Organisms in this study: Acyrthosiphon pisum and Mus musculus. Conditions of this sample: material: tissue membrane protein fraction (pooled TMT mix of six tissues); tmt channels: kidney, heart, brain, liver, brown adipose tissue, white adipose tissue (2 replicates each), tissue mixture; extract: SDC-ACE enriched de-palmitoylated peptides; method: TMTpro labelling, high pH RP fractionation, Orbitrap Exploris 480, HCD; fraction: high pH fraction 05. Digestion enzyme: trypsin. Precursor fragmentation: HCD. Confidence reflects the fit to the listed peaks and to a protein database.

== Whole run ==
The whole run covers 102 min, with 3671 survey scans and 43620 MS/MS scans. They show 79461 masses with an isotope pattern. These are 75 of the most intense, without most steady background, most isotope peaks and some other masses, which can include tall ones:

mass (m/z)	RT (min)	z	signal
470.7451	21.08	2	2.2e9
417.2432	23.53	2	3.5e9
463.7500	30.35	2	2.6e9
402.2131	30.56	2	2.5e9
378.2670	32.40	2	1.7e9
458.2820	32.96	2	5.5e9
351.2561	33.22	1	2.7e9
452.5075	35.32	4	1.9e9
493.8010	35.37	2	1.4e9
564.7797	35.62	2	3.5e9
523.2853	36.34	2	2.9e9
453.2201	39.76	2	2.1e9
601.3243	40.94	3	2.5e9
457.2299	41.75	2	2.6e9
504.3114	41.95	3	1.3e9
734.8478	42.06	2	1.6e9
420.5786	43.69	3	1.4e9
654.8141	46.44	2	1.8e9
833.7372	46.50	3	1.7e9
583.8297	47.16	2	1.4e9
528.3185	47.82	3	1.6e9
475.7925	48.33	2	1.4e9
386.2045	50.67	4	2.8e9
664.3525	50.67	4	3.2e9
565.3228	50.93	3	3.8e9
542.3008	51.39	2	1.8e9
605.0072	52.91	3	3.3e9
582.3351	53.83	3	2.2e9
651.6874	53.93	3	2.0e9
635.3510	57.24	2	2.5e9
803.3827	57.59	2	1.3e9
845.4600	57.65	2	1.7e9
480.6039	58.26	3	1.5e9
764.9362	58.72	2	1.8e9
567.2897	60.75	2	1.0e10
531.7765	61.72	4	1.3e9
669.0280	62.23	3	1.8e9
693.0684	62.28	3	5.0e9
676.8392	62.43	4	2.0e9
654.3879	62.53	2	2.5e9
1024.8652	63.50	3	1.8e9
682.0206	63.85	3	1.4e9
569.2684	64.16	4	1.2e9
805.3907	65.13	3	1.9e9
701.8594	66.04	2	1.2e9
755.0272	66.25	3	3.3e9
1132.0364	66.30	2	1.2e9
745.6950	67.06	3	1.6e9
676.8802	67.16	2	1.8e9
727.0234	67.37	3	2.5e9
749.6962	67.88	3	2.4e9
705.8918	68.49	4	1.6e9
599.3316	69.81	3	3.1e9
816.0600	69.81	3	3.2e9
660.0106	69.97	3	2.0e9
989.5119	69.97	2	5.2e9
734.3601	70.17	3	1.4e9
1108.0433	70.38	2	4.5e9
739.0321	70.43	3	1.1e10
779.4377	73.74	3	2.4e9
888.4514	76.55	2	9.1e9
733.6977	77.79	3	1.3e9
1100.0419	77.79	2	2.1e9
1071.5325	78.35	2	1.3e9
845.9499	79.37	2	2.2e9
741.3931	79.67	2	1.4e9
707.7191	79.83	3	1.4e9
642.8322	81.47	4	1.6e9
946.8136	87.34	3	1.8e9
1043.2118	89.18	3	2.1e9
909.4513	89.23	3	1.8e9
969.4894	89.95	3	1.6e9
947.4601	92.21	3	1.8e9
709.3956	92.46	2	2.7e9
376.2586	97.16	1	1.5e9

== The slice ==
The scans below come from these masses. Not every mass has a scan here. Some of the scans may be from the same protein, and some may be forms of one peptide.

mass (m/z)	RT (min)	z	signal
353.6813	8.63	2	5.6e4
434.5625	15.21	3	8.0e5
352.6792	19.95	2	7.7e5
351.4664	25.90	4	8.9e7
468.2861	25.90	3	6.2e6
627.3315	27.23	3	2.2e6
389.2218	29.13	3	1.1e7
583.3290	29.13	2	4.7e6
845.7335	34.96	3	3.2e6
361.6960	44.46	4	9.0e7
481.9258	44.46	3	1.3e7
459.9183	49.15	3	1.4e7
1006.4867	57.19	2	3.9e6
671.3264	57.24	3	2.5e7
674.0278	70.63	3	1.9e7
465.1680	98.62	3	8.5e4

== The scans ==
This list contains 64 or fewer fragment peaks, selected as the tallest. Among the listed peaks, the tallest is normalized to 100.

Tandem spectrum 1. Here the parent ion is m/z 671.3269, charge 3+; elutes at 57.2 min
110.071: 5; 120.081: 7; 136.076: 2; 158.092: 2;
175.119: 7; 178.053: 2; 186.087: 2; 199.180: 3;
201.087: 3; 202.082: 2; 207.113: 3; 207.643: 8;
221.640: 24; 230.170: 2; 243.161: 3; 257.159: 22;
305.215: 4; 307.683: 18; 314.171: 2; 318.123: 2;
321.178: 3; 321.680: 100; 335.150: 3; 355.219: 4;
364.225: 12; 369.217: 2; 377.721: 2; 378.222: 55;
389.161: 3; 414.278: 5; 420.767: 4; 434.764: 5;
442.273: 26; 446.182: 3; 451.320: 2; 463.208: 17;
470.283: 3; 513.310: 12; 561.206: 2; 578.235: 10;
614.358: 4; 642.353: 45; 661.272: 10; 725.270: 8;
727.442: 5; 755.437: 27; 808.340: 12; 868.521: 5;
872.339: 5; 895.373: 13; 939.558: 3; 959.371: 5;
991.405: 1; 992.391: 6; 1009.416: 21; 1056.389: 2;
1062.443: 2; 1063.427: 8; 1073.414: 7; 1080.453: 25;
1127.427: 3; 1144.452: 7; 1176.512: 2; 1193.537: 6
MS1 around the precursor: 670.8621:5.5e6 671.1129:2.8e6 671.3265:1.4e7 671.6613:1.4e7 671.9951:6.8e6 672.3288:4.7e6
Ranking: {"[TMTpro]-HAELIANSFM[Oxidation]DQC[Carbamidomethyl]R": "99%"}
From: Ataxin-10 (Atxn10, P28658)
Marked peaks:
175.119 → y1
335.150 → y2
463.208 → y3
578.235 → y4
725.270 → y5
872.339 → y6
959.371 → y7
1073.414 → y8
1144.452 → y9
442.273 → b1
221.640 → b1^2
513.310 → b2
257.159 → b2^2
642.353 → b3
321.680 → b3^2
755.437 → b4
378.222 → b4^2
868.521 → b5
434.764 → b5^2
939.558 → b6
470.283 → b6^2
158.092 → y1-17
318.123 → y2-17
446.182 → y3-17
561.206 → y4-17
661.272 → y5-64
808.340 → y6-64
895.373 → y7-64
1009.416 → y8-64
1056.389 → y8-17
1080.453 → y9-64
1127.427 → y9-17
1193.537 → y10-64
369.217 → b4-18^2
414.278 → a1
614.358 → a3
727.442 → a4
186.087 → int AN
201.087 → int AE
202.082 → int NS
314.171 → int AEL
110.071 → Imm-H
120.081 → Imm-F
305.215 → whole tag

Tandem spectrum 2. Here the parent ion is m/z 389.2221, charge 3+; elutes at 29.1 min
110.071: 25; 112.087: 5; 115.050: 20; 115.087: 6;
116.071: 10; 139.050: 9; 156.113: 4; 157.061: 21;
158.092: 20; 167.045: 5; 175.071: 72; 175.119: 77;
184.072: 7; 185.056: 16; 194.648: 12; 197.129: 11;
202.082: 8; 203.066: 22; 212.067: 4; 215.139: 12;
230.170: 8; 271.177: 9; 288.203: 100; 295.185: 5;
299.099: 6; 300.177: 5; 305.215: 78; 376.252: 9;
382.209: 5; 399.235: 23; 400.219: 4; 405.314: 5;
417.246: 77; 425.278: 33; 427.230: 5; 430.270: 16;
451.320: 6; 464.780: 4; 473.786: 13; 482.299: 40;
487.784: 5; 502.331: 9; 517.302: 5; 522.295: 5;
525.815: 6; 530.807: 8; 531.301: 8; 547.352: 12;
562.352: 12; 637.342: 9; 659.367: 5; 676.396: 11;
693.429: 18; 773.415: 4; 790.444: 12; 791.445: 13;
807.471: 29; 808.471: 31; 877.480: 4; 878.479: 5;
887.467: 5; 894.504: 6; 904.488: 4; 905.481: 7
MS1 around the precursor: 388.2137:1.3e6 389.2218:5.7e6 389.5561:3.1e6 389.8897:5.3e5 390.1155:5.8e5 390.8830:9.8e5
Ranking: {"DSNK[TMTpro]EIR": "99%"}
From: Inositol 1,4,5-trisphosphate-gated calcium channel ITPR1 (Itpr1, P11881)
Marked peaks:
175.119 → y1
288.203 → y2
417.246 → y3
425.278 → y4^2
482.299 → y5^2
525.815 → y6^2
203.066 → b2
158.092 → y1-17
271.177 → y2-17
399.235 → y3-18
400.219 → y3-17
473.786 → y5-17^2
517.302 → y6-17^2
185.056 → b2-18
299.099 → b3-18
175.071 → a2
184.072 → int SN-18
202.082 → int SN
547.352 → int NK[TMTpro]
562.352 → int K[TMTpro]E
676.396 → int NK[TMTpro]E
112.087 → Imm-R-17
305.215 → whole tag

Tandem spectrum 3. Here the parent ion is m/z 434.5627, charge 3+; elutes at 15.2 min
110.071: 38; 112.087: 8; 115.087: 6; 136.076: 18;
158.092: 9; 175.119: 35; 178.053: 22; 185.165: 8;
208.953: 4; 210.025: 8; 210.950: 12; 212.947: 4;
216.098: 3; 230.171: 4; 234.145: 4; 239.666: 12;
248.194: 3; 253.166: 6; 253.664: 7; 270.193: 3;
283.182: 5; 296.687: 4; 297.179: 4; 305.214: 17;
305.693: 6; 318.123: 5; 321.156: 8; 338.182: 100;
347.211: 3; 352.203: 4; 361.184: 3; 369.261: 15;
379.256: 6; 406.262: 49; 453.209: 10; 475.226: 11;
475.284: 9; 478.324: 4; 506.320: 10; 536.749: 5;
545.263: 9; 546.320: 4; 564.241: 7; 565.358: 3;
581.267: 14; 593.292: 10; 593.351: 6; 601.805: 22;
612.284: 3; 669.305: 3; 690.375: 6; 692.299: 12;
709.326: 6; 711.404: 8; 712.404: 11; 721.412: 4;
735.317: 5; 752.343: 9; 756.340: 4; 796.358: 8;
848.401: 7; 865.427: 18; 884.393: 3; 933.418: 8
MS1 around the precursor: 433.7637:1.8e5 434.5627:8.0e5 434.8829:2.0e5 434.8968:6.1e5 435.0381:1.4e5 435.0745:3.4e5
Ranking: {"VLRHSQQDYR": "99%"}
From: Inositol 1,4,5-trisphosphate-gated calcium channel ITPR1 (Itpr1, P11881) (or a close relative)
Marked peaks:
175.119 → y1
338.182 → y2
453.209 → y3
581.267 → y4
709.326 → y5
796.358 → y6
933.418 → y7
545.263 → y8^2
601.805 → y9^2
369.261 → b3
506.320 → b4
253.664 → b4^2
593.351 → b5
297.179 → b5^2
721.412 → b6
158.092 → y1-17
321.156 → y2-17
564.241 → y4-17
692.299 → y5-17
536.749 → y8-17^2
593.292 → y9-17^2
352.203 → b6-18^2
185.165 → a2
478.324 → a4
565.358 → a5
216.098 → int SQ
270.193 → int LR
110.071 → Imm-H
112.087 → Imm-R-17
136.076 → Imm-Y

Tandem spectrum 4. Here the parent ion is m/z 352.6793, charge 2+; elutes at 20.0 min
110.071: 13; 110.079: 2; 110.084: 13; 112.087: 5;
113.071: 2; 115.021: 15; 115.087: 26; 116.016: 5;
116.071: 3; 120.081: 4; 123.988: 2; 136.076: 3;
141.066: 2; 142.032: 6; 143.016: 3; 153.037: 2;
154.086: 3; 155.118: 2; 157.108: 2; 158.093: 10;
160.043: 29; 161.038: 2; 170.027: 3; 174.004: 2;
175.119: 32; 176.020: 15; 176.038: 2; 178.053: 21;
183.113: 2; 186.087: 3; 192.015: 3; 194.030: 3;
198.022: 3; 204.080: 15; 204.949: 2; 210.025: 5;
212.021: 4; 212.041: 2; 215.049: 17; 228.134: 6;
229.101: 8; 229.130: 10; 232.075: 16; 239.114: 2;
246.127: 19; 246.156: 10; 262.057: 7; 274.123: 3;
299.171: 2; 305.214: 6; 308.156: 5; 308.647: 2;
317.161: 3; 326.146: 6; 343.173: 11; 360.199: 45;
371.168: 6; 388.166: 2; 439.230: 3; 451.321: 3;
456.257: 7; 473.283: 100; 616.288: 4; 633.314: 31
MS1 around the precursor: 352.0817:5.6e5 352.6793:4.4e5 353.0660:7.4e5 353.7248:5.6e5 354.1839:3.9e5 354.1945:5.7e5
Ranking: no peptide assigned

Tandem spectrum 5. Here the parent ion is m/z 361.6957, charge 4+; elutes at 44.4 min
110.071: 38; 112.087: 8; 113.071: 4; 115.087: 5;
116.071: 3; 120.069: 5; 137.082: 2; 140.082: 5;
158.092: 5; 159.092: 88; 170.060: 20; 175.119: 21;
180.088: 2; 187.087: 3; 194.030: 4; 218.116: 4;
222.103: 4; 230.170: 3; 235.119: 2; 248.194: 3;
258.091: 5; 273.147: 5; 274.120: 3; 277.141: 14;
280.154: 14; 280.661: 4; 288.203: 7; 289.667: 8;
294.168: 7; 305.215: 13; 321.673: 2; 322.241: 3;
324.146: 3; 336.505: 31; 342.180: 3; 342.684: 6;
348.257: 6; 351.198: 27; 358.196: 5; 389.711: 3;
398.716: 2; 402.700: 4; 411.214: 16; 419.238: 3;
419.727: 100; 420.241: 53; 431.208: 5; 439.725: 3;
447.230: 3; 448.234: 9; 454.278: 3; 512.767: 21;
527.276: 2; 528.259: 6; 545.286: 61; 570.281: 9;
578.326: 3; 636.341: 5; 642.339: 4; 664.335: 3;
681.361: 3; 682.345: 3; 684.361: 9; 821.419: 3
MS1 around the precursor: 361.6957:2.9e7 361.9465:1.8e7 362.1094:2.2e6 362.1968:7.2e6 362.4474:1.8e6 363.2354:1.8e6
Ranking: {"[TMTpro]-DWHRPC[Carbamidomethyl]LR": "99%"}
From: Cysteine-rich protein 2 (Crip2, Q9DCT8)
Marked peaks:
175.119 → y1
288.203 → y2
448.234 → y3
545.286 → y4
273.147 → y4^2
351.198 → y5^2
419.727 → y6^2
280.154 → y6^3
512.767 → y7^2
342.180 → y7^3
420.241 → b1
158.092 → y1-17
431.208 → y3-17
527.276 → y4-18
528.259 → y4-17
684.361 → y5-17
342.684 → y5-17^2
821.419 → y6-17
411.214 → y6-17^2
578.326 → a2
258.091 → int PC[Carbamidomethyl]
274.120 → int C[Carbamidomethyl]L
294.168 → int HR
324.146 → int WH
110.071 → Imm-H
112.087 → Imm-R-17
159.092 → Imm-W
305.215 → whole tag

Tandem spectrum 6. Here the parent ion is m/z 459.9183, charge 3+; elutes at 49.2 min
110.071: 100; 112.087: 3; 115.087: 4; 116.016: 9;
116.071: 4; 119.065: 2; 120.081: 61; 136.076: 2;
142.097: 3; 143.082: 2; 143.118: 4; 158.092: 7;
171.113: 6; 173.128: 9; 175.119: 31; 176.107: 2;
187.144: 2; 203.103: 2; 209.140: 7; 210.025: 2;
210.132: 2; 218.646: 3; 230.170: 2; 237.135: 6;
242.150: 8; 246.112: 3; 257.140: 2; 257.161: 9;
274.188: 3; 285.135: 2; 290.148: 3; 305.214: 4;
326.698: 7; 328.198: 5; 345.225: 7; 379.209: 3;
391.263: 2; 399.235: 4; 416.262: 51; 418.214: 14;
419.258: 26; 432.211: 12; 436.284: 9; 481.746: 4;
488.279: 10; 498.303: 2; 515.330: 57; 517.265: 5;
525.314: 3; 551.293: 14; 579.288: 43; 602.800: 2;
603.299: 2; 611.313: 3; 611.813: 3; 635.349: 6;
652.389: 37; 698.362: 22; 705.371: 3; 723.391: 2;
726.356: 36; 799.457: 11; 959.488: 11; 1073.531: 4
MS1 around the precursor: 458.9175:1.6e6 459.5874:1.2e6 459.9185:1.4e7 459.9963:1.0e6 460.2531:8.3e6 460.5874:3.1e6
Ranking: {"[TMTpro]-NC[Carbamidomethyl]FHVAAVR": "99%"}
From: N-terminal EF-hand calcium-binding protein 2 (Necab2, Q91ZP9)
Marked peaks:
175.119 → y1
274.188 → y2
345.225 → y3
416.262 → y4
515.330 → y5
652.389 → y6
326.698 → y6^2
799.457 → y7
959.488 → y8
419.258 → b1
579.288 → b2
726.356 → b3
432.211 → b4^2
481.746 → b5^2
517.265 → b6^2
158.092 → y1-17
257.161 → y2-17
328.198 → y3-17
399.235 → y4-17
498.303 → y5-17
391.263 → a1
551.293 → a2
698.362 → a3
115.087 → int AA-28
143.082 → int AA
143.118 → int VA-28
171.113 → int VA
209.140 → int HV-28
237.135 → int HV
242.150 → int VAA
257.140 → int FH-28
285.135 → int FH
379.209 → int HVAA
110.071 → Imm-H
112.087 → Imm-R-17
120.081 → Imm-F
305.214 → whole tag

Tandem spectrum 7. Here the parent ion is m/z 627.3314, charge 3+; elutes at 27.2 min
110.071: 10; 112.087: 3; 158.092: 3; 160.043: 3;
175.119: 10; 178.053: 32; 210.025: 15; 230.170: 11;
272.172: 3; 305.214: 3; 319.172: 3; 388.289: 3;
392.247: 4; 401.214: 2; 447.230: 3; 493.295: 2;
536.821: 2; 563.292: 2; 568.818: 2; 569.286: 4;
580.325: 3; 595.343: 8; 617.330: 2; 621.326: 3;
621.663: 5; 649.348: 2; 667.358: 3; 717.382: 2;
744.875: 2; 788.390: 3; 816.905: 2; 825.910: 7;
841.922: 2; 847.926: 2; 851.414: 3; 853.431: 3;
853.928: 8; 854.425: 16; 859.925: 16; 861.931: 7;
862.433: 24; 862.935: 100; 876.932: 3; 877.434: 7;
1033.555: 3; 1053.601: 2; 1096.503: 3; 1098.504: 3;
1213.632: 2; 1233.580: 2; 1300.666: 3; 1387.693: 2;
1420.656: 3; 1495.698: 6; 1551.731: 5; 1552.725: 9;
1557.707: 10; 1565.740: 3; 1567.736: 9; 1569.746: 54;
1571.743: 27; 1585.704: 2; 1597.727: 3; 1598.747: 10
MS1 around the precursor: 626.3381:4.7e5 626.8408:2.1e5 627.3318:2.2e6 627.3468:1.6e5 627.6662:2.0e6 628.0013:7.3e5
Ranking: {"[TMTpro]-STSSC[Carbamidomethyl]SSK[TMTpro]QGSR": "90%"}
From: Oxysterol-binding protein-related protein 3 (Osbpl3, Q9DBS9)
Marked peaks:
175.119 → y1
319.172 → y3
447.230 → y4
1053.601 → y7
1213.632 → y8
1300.666 → y9
1387.693 → y10
744.875 → y11^2
392.247 → b1
493.295 → b2
580.325 → b3
667.358 → b4
717.382 → b8^2
853.431 → b11^2
158.092 → y1-17
649.348 → b4-18
621.326 → precursor-18^3
112.087 → Imm-R-17
305.214 → whole tag
621.663 → precursor-18^3 iso1

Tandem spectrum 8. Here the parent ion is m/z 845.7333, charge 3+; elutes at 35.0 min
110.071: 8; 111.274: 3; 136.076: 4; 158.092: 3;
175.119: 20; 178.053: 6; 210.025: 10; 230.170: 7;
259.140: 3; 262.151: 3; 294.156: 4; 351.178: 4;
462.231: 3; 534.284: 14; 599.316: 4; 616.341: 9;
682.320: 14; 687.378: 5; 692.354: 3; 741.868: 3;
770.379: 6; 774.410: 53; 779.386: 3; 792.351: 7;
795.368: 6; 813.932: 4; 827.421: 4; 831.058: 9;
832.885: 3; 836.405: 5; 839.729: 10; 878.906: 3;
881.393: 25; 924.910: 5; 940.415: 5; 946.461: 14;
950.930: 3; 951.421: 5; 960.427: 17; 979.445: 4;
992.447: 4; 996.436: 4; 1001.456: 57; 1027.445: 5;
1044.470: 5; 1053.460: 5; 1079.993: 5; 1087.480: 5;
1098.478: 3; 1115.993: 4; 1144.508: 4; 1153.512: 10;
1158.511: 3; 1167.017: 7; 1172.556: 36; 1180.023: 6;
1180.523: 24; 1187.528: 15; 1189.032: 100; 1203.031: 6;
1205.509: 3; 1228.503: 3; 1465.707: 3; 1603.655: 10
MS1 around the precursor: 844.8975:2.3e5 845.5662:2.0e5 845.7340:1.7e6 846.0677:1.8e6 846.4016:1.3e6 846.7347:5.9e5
Ranking: {"[TMTpro]-GGDTGSGC[Carbamidomethyl]GPGRPEGDSAPAATTR": "99%"}
From: VCP nuclear cofactor family member 1 (Vcf1, A2A6P4)
Marked peaks:
175.119 → y1
616.341 → y6
687.378 → y7
774.410 → y8
946.461 → y10
1172.556 → y12
741.868 → y15^2
770.379 → y16^2
878.906 → y18^2
950.930 → y20^2
1001.456 → y21^2
1087.480 → y23^2
534.284 → b3
692.354 → b5
779.386 → b6
836.405 → b7
996.436 → b8
1053.460 → b9
682.320 → b12^2
795.368 → b14^2
881.393 → b16^2
924.910 → b17^2
960.427 → b18^2
1044.470 → b20^2
1079.993 → b21^2
158.092 → y1-17
259.140 → y2-17
599.316 → y6-17
1465.707 → y15-17
992.447 → y21-18^2
951.421 → b18-18^2
839.729 → precursor-18^3

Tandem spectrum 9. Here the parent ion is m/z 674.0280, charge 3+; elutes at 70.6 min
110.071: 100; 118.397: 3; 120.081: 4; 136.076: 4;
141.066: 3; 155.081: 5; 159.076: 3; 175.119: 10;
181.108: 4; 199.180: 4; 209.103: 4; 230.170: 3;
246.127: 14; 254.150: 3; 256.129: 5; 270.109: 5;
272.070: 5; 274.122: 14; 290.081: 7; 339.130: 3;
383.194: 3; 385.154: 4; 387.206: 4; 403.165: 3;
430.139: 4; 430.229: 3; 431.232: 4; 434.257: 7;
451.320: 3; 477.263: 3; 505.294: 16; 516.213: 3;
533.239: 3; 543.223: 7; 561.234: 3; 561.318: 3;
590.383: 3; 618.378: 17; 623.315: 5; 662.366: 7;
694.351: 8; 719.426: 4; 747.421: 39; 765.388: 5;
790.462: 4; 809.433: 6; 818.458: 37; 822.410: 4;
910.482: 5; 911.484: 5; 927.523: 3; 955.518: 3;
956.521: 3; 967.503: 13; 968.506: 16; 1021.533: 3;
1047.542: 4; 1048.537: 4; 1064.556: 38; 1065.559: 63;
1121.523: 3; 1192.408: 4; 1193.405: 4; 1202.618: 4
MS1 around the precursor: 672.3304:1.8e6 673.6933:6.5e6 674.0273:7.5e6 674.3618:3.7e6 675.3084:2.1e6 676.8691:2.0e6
Ranking: {"[TMTpro]-EALEAHPGTFTLC[Carbamidomethyl]IR picked at isotope +1": "99%"}
From: 2-acylglycerol O-acyltransferase 1 (Mogat1, Q91ZV4)
Marked peaks:
175.119 → y1
561.318 → y4
662.366 → y5
809.433 → y6
910.482 → y7
967.503 → y8
1064.556 → y9
434.257 → b1
505.294 → b2
618.378 → b3
747.421 → b4
818.458 → b5
955.518 → b6
590.383 → a3
719.426 → a4
790.462 → a5
927.523 → a6
141.066 → int GT-18
155.081 → int PG
159.076 → int GT
181.108 → int AH-28
209.103 → int AH
246.127 → int LC[Carbamidomethyl]-28
256.129 → int PGT
274.122 → int LC[Carbamidomethyl]
387.206 → int LC[Carbamidomethyl]I
110.071 → Imm-H
120.081 → Imm-F
911.484 → y7 iso1
956.521 → b6 iso1
968.506 → y8 iso1
1065.559 → y9 iso1

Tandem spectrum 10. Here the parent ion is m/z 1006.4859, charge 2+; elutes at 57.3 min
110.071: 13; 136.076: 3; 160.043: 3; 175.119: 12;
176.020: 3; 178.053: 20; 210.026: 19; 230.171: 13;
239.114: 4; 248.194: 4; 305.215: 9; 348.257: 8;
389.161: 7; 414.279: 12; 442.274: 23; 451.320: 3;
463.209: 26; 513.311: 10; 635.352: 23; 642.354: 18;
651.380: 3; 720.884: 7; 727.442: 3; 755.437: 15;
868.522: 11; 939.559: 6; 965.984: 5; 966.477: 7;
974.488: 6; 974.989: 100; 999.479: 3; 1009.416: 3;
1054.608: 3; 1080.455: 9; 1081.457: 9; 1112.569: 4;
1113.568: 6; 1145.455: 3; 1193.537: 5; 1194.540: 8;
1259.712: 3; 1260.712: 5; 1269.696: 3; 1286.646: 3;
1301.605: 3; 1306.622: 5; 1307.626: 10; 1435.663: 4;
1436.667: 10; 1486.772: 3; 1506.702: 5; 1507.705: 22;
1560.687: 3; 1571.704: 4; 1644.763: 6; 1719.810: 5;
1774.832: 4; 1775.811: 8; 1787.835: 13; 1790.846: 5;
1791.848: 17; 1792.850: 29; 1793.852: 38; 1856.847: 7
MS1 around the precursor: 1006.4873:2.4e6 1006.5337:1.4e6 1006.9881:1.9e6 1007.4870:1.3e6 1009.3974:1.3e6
The same neutral mass as scan 1, in a different charge state and at about the same time. The peaks in common include that scan's b1, b2, b3, b4, b5, b6, y1 and y3.
Ranking: {"[TMTpro]-HAELIANSFM[Oxidation]DQC[Carbamidomethyl]R": "99%"}
From: Ataxin-10 (Atxn10, P28658)
Marked peaks:
175.119 → y1
463.209 → y3
442.274 → b1
513.311 → b2
642.354 → b3
755.437 → b4
868.522 → b5
939.559 → b6
1009.416 → y8-64
1080.455 → y9-64
1193.537 → y10-64
1306.622 → y11-64
1435.663 → y12-64
1506.702 → y13-64
1269.696 → b9-18
635.352 → b9-18^2
414.279 → a1
727.442 → a4
974.488 → precursor-64^2
110.071 → Imm-H
305.215 → whole tag
1081.457 → y9-64 iso1

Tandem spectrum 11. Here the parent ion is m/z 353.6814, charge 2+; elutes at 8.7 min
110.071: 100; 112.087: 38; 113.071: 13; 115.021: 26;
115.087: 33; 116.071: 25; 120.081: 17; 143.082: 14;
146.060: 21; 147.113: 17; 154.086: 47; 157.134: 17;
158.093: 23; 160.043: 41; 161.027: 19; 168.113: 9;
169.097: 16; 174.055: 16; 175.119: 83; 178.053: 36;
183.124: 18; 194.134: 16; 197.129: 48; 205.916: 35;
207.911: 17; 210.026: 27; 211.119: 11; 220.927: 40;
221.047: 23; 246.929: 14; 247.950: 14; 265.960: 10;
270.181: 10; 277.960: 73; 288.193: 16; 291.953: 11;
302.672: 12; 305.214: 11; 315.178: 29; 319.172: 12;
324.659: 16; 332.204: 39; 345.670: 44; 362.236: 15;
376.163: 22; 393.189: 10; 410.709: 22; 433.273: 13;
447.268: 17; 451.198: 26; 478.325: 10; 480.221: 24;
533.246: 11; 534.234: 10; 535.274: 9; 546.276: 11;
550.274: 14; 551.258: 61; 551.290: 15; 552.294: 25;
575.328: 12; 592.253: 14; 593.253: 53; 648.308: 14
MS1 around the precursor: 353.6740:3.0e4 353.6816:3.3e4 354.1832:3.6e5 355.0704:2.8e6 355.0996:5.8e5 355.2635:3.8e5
Ranking: unknown

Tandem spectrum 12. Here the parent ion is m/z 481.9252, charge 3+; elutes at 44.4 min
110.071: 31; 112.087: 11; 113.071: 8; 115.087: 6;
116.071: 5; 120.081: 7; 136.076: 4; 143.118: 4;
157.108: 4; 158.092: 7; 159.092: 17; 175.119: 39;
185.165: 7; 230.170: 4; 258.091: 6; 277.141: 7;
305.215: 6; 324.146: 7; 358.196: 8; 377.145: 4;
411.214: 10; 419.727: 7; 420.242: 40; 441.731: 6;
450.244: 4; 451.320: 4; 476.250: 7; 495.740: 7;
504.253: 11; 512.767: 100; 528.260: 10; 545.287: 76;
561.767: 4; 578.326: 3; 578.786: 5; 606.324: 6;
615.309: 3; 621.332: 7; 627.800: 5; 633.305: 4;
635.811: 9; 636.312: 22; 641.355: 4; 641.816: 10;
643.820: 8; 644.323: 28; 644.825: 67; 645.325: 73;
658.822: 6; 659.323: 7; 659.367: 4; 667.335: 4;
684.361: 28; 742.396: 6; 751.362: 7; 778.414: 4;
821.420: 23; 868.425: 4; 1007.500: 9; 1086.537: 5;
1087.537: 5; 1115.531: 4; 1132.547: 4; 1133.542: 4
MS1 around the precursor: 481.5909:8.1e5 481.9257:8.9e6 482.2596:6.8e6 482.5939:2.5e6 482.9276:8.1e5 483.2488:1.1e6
Same neutral mass as scan 5, in a different charge state and at about the same time. Shared peaks include scan 5's b1, y1, y4, y6^2 and y7^2.
Ranking: {"[TMTpro]-DWHRPC[Carbamidomethyl]LR": "99%"}
From: Cysteine-rich protein 2 (Crip2, Q9DCT8)
Marked peaks:
175.119 → y1
545.287 → y4
419.727 → y6^2
512.767 → y7^2
420.242 → b1
606.324 → b2
450.244 → b4^2
578.786 → b6^2
157.108 → y1-18
158.092 → y1-17
528.260 → y4-17
684.361 → y5-17
821.420 → y6-17
411.214 → y6-17^2
1007.500 → y7-17
504.253 → y7-17^2
441.731 → b4-17^2
578.326 → a2
476.250 → precursor-17^3
258.091 → int PC[Carbamidomethyl]
324.146 → int WH
110.071 → Imm-H
112.087 → Imm-R-17
159.092 → Imm-W
305.215 → whole tag

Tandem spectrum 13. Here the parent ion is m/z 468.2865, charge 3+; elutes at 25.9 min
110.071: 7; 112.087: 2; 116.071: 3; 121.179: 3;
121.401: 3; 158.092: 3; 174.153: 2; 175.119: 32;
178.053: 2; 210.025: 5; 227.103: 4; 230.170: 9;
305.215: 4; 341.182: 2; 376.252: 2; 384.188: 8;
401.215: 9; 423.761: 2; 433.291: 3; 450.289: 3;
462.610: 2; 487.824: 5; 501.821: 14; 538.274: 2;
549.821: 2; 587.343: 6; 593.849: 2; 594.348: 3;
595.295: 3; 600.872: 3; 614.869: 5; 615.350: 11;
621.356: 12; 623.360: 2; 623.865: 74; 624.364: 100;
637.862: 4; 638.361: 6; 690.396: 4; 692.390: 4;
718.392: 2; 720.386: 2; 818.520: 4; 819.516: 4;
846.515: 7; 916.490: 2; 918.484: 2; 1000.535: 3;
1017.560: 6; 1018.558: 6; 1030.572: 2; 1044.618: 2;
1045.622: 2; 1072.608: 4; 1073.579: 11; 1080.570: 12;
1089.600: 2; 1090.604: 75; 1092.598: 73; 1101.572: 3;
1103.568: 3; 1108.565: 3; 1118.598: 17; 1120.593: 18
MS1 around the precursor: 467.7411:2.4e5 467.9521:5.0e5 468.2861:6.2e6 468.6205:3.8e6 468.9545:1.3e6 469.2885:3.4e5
Ranking: {"[TMTpro]-AK[TMTpro]GHPER": "90%"}
From: Synaptic vesicle glycoprotein 2A (Sv2a, Q9JIS5)
Marked peaks:
175.119 → y1
401.215 → y3
538.274 → y4
595.295 → y5
376.252 → b1
433.291 → b3^2
501.821 → b4^2
614.869 → b6^2
158.092 → y1-17
384.188 → y3-17
462.610 → precursor-17^3
110.071 → Imm-H
112.087 → Imm-R-17
305.215 → whole tag

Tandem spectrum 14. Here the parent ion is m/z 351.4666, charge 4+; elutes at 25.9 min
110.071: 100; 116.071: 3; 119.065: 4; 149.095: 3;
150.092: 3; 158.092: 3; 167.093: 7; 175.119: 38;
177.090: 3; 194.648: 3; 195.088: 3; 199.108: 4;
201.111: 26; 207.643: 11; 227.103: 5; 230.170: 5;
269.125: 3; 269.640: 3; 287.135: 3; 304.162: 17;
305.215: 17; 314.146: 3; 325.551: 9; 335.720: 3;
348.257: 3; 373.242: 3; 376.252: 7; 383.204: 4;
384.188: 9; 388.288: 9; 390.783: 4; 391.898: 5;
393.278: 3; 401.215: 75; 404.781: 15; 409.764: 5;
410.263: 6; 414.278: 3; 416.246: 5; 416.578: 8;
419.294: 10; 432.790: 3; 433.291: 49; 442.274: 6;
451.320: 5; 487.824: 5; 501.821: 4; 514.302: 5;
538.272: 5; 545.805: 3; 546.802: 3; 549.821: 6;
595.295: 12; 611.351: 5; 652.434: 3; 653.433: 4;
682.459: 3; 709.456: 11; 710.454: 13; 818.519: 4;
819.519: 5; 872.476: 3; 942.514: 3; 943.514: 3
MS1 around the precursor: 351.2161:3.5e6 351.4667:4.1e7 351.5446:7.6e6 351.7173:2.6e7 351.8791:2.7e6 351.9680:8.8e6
Same neutral mass as scan 13, at another charge and at about the same time. Shared peaks include that scan's b1, b3^2, b4^2, y1, y3, y4 and y5.
Ranking: {"[TMTpro]-AK[TMTpro]GHPER": "99%"}
From: Synaptic vesicle glycoprotein 2A (Sv2a, Q9JIS5)
Marked peaks:
175.119 → y1
304.162 → y2
401.215 → y3
201.111 → y3^2
538.272 → y4
269.640 → y4^2
595.295 → y5
514.302 → y6^2
376.252 → b1
404.781 → b2^2
433.291 → b3^2
501.821 → b4^2
158.092 → y1-17
287.135 → y2-17
383.204 → y3-18
384.188 → y3-17
348.257 → a1
167.093 → int GH-28
195.088 → int GH
199.108 → int PE-28
227.103 → int PE
110.071 → Imm-H
305.215 → whole tag

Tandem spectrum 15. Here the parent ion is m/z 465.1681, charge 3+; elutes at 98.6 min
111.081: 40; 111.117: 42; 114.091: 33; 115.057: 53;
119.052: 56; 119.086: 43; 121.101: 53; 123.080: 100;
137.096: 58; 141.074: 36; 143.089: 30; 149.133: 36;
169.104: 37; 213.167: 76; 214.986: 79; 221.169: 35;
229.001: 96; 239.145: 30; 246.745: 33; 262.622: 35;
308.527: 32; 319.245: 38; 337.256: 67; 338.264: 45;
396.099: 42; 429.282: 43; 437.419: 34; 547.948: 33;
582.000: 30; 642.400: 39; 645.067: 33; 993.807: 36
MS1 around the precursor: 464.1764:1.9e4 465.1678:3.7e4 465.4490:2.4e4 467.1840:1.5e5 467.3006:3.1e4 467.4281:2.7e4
Ranking: unknown

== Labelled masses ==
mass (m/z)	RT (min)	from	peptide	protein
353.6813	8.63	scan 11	unknown	-
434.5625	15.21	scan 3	VLRHSQQDYR	Itpr1 (or a close relative)
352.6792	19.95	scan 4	unknown	-
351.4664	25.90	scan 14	[TMTpro]-AK[TMTpro]GHPER	Sv2a
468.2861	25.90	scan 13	[TMTpro]-AK[TMTpro]GHPER	Sv2a
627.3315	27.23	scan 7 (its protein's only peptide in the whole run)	[TMTpro]-STSSC[Carbamidomethyl]SSK[TMTpro]QGSR	Osbpl3 (rests on one peptide)
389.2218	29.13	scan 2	DSNK[TMTpro]EIR	Itpr1
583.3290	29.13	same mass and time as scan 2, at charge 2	DSNK[TMTpro]EIR	Itpr1
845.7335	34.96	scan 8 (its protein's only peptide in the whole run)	[TMTpro]-GGDTGSGC[Carbamidomethyl]GPGRPEGDSAPAATTR	Vcf1 (rests on one peptide)
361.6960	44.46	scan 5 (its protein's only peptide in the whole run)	[TMTpro]-DWHRPC[Carbamidomethyl]LR	Crip2 (rests on one peptide)
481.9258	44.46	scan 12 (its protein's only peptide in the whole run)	[TMTpro]-DWHRPC[Carbamidomethyl]LR	Crip2 (rests on one peptide)
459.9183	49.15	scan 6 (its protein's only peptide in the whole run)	[TMTpro]-NC[Carbamidomethyl]FHVAAVR	Necab2 (rests on one peptide)
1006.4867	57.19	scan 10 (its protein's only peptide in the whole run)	[TMTpro]-HAELIANSFM[Oxidation]DQC[Carbamidomethyl]R	Atxn10 (rests on one peptide)
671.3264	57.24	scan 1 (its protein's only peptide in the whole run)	[TMTpro]-HAELIANSFM[Oxidation]DQC[Carbamidomethyl]R	Atxn10 (rests on one peptide)
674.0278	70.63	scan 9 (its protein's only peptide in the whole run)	[TMTpro]-EALEAHPGTFTLC[Carbamidomethyl]IR picked at isotope +1	Mogat1 (rests on one peptide)
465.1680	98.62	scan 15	unknown	-

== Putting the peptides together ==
- Scans 2 and 3: 2 peptides of Inositol 1,4,5-trisphosphate-gated calcium channel ITPR1 (Itpr1, P11881). These scans cover residues 559-568 and 702-708 of its 2749 residues. 1 of the peptides could also come from a close relative.